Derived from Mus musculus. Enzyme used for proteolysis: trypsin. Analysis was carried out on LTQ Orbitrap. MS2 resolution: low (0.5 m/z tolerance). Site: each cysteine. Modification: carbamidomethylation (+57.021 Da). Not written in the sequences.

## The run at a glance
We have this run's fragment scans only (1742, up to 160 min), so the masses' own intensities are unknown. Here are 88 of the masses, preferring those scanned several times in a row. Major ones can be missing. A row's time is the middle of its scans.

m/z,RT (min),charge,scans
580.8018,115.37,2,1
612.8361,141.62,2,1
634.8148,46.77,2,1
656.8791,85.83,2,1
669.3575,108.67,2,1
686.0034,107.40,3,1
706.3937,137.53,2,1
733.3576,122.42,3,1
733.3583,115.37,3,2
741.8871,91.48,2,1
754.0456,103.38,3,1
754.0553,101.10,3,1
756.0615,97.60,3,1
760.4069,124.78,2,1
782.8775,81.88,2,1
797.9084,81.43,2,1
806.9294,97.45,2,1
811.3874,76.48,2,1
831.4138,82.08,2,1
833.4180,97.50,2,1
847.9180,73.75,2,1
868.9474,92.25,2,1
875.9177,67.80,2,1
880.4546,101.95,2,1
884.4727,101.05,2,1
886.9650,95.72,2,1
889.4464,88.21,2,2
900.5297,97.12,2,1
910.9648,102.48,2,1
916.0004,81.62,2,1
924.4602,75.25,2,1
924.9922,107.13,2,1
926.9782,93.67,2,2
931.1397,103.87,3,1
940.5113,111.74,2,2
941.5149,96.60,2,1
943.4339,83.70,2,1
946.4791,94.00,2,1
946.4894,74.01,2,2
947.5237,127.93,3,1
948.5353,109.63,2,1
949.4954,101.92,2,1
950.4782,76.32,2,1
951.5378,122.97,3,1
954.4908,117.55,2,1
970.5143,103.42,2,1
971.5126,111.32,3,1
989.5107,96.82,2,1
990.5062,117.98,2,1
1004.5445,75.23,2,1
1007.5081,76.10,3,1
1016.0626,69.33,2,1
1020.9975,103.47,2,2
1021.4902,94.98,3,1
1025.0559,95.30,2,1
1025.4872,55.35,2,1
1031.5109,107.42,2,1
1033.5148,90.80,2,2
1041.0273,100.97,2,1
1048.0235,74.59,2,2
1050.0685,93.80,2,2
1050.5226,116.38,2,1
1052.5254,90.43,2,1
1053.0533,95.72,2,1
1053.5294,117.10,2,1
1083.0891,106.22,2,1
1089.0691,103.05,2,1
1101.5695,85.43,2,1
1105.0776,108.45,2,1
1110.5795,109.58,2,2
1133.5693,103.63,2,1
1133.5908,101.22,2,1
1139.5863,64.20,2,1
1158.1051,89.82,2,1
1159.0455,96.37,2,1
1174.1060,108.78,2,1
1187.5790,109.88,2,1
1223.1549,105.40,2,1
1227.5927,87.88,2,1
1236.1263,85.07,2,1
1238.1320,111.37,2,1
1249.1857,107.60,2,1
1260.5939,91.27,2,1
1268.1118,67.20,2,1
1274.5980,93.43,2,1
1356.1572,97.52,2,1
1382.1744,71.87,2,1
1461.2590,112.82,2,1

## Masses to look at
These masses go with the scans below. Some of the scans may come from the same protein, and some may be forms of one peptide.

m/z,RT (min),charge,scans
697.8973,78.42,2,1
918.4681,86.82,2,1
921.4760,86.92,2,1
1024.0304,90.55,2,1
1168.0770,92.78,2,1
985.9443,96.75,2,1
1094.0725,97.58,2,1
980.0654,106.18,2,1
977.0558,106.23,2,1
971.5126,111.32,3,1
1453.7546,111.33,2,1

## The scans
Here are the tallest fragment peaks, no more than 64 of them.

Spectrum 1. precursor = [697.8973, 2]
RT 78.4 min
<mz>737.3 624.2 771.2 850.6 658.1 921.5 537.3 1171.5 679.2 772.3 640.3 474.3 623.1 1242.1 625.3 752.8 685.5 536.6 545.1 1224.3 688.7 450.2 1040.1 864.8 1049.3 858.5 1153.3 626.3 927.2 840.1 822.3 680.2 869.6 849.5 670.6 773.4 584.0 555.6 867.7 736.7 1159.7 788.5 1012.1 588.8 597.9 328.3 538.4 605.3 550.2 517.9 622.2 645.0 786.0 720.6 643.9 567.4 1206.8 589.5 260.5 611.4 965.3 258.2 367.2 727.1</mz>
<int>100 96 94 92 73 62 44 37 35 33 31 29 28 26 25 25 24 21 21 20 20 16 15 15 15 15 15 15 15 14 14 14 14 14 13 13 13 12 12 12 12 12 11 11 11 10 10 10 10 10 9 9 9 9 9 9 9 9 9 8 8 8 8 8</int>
Assignment: TDEQALLSSILAK[Label:13C(6)] 99%
Source protein: Ragulator complex protein LAMTOR1 (Lamtor1, Q9CQ22)
Peak labels: 450.2 (y4); 474.3 (b4); 537.3 (y5); 538.4 (y5 isotope); 545.1 (b5); 624.2 (y6); 625.3 (y6 isotope); 640.3 (b6-H2O); 658.1 (b6); 688.7 (precursor-H2O^2); 737.3 (y7); 771.2 (b7); 772.3 (b7 isotope); 840.1 (b8-H2O); 850.6 (y8); 858.5 (b8); 921.5 (y9); 927.2 (b9-H2O); 1171.5 (b11)

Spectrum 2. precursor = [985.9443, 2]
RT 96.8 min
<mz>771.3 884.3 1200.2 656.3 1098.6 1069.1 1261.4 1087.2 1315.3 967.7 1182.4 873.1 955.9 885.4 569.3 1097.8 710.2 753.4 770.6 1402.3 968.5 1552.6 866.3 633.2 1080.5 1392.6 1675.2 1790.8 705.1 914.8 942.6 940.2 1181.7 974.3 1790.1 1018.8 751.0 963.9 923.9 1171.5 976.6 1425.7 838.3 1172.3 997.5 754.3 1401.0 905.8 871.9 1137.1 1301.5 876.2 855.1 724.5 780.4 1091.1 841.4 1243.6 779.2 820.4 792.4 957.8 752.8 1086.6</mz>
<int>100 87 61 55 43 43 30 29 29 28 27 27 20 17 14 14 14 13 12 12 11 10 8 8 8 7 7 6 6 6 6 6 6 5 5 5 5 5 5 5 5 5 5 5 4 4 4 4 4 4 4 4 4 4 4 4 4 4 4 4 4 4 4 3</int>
Assignment: AAFECMYTLLDSCLDR[Label:13C(6)] 99%
Source protein: Cullin-associated NEDD8-dissociated protein 1 (Cand1, Q6ZQ38)
Peak labels: 569.3 (y4); 656.3 (y5); 710.2 (b6); 771.3 (y6); 841.4 (y13^2); 855.1 (b7-H2O); 866.3 (y7-H2O); 873.1 (b7); 884.3 (y7); 885.4 (y7 isotope); 914.8 (y14^2); 974.3 (b8); 997.5 (y8); 1080.5 (y9-H2O); 1087.2 (b9); 1098.6 (y9); 1182.4 (b10-H2O); 1200.2 (b10); 1243.6 (y10-H2O); 1261.4 (y10); 1315.3 (b11); 1392.6 (y11); 1402.3 (b12); 1552.6 (y12); 1790.8 (b15)

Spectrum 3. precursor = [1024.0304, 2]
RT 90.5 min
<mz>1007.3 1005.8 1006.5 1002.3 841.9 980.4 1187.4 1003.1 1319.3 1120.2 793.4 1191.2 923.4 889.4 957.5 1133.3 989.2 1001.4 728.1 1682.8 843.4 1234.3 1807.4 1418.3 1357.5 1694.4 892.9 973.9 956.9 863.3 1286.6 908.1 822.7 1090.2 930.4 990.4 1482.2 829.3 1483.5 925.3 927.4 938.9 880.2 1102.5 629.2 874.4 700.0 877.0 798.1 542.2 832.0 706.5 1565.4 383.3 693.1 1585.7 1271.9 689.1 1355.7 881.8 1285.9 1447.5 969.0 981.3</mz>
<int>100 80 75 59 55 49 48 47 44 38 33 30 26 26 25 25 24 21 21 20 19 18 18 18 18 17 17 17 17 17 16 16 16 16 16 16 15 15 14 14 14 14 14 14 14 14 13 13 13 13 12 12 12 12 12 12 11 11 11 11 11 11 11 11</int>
Assignment: NSYPDLAVGSLSDSVTIFR[Label:13C(6)] 99%
Source protein: Integrin alpha-6 (Itga6, Q61739)
Peak labels: 542.2 (y4); 728.1 (y6); 793.4 (y15^2); 841.9 (y16^2); 843.4 (y7); 923.4 (y17^2); 930.4 (y8); 1187.4 (y11); 1286.6 (y12); 1319.3 (b13); 1357.5 (y13); 1585.7 (y15); 1682.8 (y16)

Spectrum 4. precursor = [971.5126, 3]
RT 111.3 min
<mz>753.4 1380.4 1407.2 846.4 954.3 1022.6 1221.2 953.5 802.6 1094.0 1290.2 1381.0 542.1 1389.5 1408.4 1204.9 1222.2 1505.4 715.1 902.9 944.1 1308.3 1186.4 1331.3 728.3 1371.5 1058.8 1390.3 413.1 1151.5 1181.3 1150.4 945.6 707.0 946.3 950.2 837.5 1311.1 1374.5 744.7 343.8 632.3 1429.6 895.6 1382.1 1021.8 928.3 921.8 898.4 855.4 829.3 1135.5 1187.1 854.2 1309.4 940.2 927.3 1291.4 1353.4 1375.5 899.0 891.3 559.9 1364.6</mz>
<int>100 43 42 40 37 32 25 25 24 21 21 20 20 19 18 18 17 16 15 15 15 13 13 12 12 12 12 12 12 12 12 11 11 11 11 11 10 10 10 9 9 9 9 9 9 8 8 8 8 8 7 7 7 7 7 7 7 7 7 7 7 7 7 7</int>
Assignment: GLYGINEDVFLSVPCILGQNGISDVVK[Label:13C(6)] 90%
Source protein: L-lactate dehydrogenase A chain (Ldha, P06151)
Peak labels: 753.4 (y14^2); 802.6 (y15^2); 846.4 (y16^2); 902.9 (y17^2); 944.1 (b9-NH3); 945.6 (b17^2); 1022.6 (y10); 1135.5 (y11); 1204.9 (y22^2); 1221.2 (b11); 1222.2 (b11 isotope); 1290.2 (b12-H2O or y24^2); 1308.3 (b12); 1309.4 (b12 isotope); 1331.3 (b25^2); 1371.5 (y25^2 or b26-H2O^2); 1380.4 (b26^2); 1389.5 (b13-H2O); 1390.3 (b13-H2O isotope); 1407.2 (b13); 1505.4 (y14)

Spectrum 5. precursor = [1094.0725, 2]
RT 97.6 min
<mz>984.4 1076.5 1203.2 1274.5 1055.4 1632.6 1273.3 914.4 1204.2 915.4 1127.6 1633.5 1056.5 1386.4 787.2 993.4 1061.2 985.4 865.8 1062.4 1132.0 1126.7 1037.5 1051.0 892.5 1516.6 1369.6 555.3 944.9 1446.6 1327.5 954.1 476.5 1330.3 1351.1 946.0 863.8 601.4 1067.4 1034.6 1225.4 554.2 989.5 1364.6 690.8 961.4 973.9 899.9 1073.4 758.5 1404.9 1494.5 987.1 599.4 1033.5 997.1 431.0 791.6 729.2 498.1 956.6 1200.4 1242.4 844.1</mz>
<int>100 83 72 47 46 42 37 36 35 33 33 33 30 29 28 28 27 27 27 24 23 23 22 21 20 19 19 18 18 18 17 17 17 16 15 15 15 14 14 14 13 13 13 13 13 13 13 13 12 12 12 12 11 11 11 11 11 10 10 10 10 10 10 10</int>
Assignment: AVAAELPYVFAAPESFEELK[Label:13C(6)] 90%
Source protein: Nucleolar protein 14 (Nop14, Q8R3N1)
Peak labels: 787.2 (a8); 914.4 (b9); 984.4 (y8); 985.4 (y8 isotope); 1055.4 (y9); 1056.5 (y9 isotope); 1061.2 (b10); 1203.2 (b12); 1204.2 (b12 isotope); 1273.3 (y11); 1516.6 (b15); 1632.6 (y14); 1633.5 (y14 isotope)

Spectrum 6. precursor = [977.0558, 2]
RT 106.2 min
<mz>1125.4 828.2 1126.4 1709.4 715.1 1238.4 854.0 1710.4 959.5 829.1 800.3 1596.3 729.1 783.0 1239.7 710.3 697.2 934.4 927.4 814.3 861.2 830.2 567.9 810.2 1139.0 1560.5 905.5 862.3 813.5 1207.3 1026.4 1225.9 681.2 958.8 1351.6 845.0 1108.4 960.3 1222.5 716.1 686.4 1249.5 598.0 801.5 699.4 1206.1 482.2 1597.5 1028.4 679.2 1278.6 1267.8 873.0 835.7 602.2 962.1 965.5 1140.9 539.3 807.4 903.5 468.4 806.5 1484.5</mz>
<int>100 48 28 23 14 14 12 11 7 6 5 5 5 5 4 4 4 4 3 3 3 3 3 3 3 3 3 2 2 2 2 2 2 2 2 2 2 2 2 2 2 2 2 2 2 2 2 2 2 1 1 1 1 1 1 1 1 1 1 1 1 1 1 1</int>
Assignment: LVMEELLPTLQTDLLPK 99%
Source protein: Protein Niban 1 (Niban1, Q3UW53)
Peak labels: 697.2 (b6-H2O); 715.1 (b6); 716.1 (b6 isotope); 800.3 (a7); 810.2 (b7-H2O); 814.3 (y7); 828.2 (b7); 829.1 (b7 isotope); 927.4 (y8); 1026.4 (b9); 1125.4 (y10); 1126.4 (y10 isotope); 1238.4 (y11); 1709.4 (b15); 1710.4 (b15 isotope)

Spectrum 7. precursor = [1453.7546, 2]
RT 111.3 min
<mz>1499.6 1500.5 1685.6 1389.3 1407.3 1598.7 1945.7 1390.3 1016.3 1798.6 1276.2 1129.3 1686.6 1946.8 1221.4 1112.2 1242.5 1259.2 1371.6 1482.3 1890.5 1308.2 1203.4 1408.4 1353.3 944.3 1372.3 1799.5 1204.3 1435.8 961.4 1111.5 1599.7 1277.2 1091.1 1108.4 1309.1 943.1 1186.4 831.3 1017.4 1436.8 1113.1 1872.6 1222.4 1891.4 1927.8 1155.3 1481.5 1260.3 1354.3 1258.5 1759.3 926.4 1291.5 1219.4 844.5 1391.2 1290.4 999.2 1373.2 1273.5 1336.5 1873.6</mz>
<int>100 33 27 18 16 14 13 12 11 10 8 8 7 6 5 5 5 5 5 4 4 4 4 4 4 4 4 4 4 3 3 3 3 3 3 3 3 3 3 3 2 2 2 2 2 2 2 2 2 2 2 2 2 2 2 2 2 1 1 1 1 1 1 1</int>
Relative to scan 4, this peptide measures about 6.02 Da lighter. Shared peaks include that scan's b11, b12 and b13. Shifted by that mass: that scan's y10 to 1016.3, y11 to 1129.3, y14 to 1499.6.
Assignment: GLYGINEDVFLSVPCILGQNGISDVVK 90%
Source protein: L-lactate dehydrogenase A chain (Ldha, P06151)
Peak labels: 831.3 (y8); 943.1 (b9-H2O); 944.3 (b9-NH3); 961.4 (b9); 1016.3 (y10); 1017.4 (y10 isotope); 1091.1 (b10-NH3); 1108.4 (b10); 1129.3 (y11); 1203.4 (b11-H2O); 1221.4 (b11); 1222.4 (b11 isotope); 1242.5 (y12); 1290.4 (b12-H2O); 1308.2 (b12); 1309.1 (b12 isotope); 1389.3 (b13-H2O); 1390.3 (b13-H2O isotope); 1407.3 (b13); 1408.4 (b13 isotope); 1481.5 (y14-H2O); 1499.6 (y14); 1500.5 (y14 isotope); 1598.7 (y15); 1599.7 (y15 isotope); 1685.6 (y16); 1686.6 (y16 isotope); 1798.6 (y17); 1799.5 (y17 isotope); 1872.6 (b17-H2O); 1890.5 (b17); 1891.4 (b17 isotope); 1927.8 (y18-H2O); 1945.7 (y18); 1946.8 (y18 isotope)

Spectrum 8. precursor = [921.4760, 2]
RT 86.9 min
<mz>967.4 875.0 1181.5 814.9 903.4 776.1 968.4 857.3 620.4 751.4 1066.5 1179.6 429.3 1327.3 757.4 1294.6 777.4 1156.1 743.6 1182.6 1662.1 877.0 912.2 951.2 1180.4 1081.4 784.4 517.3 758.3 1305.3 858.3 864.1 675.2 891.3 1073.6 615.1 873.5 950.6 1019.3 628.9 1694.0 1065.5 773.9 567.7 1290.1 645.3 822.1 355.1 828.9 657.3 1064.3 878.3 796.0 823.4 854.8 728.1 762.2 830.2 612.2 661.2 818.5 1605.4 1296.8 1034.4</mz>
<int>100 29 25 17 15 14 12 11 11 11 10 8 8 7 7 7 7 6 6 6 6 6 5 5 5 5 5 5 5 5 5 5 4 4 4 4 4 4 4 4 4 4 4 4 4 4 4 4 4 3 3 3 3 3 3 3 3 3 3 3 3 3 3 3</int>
Assignment: MESAELDVPIQSIFTR[Label:13C(6)] 99%
Source protein: Thrombospondin-1 (Thbs1, P35441)
Peak labels: 612.2 (y5-NH3); 661.2 (b6); 757.4 (y6); 776.1 (b7); 857.3 (b8-H2O); 858.3 (b8-H2O isotope); 875.0 (b8); 950.6 (y8-NH3); 967.4 (y8); 968.4 (y8 isotope); 1066.5 (y9); 1181.5 (y10); 1182.6 (y10 isotope); 1294.6 (y11)

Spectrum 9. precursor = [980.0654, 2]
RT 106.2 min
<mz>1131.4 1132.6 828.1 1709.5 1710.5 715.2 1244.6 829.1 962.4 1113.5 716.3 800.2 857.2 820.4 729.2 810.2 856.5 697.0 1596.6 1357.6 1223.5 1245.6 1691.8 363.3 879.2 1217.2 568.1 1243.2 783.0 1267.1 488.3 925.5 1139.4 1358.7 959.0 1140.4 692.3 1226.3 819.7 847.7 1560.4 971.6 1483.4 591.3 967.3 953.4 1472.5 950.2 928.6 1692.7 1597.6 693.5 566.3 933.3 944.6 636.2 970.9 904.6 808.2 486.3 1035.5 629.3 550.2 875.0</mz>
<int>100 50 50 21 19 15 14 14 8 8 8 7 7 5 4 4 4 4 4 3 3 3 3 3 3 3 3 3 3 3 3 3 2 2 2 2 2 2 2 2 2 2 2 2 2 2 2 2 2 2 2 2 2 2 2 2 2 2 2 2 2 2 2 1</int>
Against scan 6, this peptide measures about 6.02 Da heavier. The peaks in common include scan 6's b6, b7 and b15. Shifted by that mass: scan 6's y7 to 820.4, y10 to 1131.4, y11 to 1244.6.
Assignment: LVMEELLPTLQTDLLPK[Label:13C(6)] 99%
Source protein: Protein Niban 1 (Niban1, Q3UW53)
Peak labels: 363.3 (y3); 692.3 (y6); 697.0 (b6-H2O); 715.2 (b6); 716.3 (b6 isotope); 800.2 (a7); 810.2 (b7-H2O); 820.4 (y7); 828.1 (b7); 829.1 (b7 isotope); 925.5 (b8); 1113.5 (y10-H2O); 1131.4 (y10); 1132.6 (y10 isotope); 1139.4 (b10); 1140.4 (b10 isotope); 1244.6 (y11); 1245.6 (y11 isotope); 1357.6 (y12); 1358.7 (y12 isotope); 1596.6 (b14); 1691.8 (b15-H2O); 1709.5 (b15); 1710.5 (b15 isotope)

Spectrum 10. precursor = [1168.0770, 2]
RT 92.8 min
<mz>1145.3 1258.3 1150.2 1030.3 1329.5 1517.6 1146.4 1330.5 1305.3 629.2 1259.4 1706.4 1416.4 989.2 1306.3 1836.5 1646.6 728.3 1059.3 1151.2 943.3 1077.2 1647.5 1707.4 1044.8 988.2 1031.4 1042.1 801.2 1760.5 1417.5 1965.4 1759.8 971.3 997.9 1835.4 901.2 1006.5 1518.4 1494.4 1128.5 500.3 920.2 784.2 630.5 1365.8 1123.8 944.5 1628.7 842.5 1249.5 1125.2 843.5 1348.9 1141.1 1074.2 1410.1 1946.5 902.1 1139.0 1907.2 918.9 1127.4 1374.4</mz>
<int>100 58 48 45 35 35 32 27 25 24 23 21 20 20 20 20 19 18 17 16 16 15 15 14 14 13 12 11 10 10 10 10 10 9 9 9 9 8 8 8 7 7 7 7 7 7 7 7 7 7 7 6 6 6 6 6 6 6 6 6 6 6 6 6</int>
Assignment: NNLSFIETSALDSTNVEEAFK[Label:13C(6)] 99%
Source protein: Ras-related protein Rab-11B (Rab11b, P46638)
Peak labels: 500.3 (y4); 629.2 (y5); 728.3 (y6); 801.2 (b7-NH3); 842.5 (y7); 901.2 (b8-H2O); 943.3 (y8); 988.2 (b9-H2O); 989.2 (b9-NH3); 1006.5 (b9); 1030.3 (y9); 1031.4 (y9 isotope); 1044.8 (y19-H2O^2); 1059.3 (b10-H2O); 1077.2 (b10); 1127.4 (y10-H2O); 1145.3 (y10); 1146.4 (y10 isotope); 1258.3 (y11); 1259.4 (y11 isotope); 1305.3 (b12); 1306.3 (b12 isotope); 1329.5 (y12); 1330.5 (y12 isotope); 1374.4 (b13-H2O); 1416.4 (y13); 1417.5 (y13 isotope); 1517.6 (y14); 1518.4 (y14 isotope); 1628.7 (y15-H2O); 1646.6 (y15); 1647.5 (y15 isotope); 1706.4 (b16); 1707.4 (b16 isotope); 1759.8 (y16)

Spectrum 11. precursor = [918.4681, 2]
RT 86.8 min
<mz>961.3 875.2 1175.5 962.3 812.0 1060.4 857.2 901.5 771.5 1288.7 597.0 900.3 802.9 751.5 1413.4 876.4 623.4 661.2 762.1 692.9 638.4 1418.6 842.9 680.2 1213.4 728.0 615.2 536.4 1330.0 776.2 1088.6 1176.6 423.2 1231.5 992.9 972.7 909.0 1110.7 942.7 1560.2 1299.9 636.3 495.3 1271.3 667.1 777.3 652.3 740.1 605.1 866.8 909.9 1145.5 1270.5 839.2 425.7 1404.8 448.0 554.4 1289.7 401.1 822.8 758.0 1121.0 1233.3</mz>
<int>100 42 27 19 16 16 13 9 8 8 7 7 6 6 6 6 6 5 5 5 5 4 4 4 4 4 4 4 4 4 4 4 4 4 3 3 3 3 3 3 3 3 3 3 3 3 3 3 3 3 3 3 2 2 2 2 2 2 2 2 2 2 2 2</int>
Relative to scan 8, this peptide measures about 6.02 Da lighter. The peaks in common include that scan's b6, b7 and b8. Moved by the same mass: that scan's y8 to 961.3, y9 to 1060.4, y10 to 1175.5, y11 to 1288.7.
Assignment: MESAELDVPIQSIFTR 99%
Source protein: Thrombospondin-1 (Thbs1, P35441)
Peak labels: 401.1 (b4-H2O); 423.2 (y3); 623.4 (y5); 661.2 (b6); 776.2 (b7); 857.2 (b8-H2O); 875.2 (b8); 876.4 (b8 isotope); 961.3 (y8); 962.3 (y8 isotope); 1060.4 (y9); 1175.5 (y10); 1176.6 (y10 isotope); 1213.4 (b11); 1288.7 (y11); 1289.7 (y11 isotope); 1413.4 (b13)

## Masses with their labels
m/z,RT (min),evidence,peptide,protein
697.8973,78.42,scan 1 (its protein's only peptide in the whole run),TDEQALLSSILAK[Label:13C(6)],Lamtor1 (rests on one peptide)
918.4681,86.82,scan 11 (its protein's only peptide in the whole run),MESAELDVPIQSIFTR,Thbs1 (rests on one peptide)
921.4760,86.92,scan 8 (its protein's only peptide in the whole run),MESAELDVPIQSIFTR[Label:13C(6)],Thbs1 (rests on one peptide)
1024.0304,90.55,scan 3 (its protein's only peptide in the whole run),NSYPDLAVGSLSDSVTIFR[Label:13C(6)],Itga6 (rests on one peptide)
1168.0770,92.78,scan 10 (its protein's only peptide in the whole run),NNLSFIETSALDSTNVEEAFK[Label:13C(6)],Rab11b (rests on one peptide)
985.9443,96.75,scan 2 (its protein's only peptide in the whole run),AAFECMYTLLDSCLDR[Label:13C(6)],Cand1 (rests on one peptide)
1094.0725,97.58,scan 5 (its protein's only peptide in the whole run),AVAAELPYVFAAPESFEELK[Label:13C(6)],Nop14 (rests on one peptide)
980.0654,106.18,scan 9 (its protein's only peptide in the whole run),LVMEELLPTLQTDLLPK[Label:13C(6)],Niban1 (rests on one peptide)
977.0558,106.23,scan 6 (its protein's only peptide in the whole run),LVMEELLPTLQTDLLPK,Niban1 (rests on one peptide)
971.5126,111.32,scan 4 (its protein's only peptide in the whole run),GLYGINEDVFLSVPCILGQNGISDVVK[Label:13C(6)],Ldha (rests on one peptide)
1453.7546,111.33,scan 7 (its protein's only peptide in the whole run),GLYGINEDVFLSVPCILGQNGISDVVK,Ldha (rests on one peptide)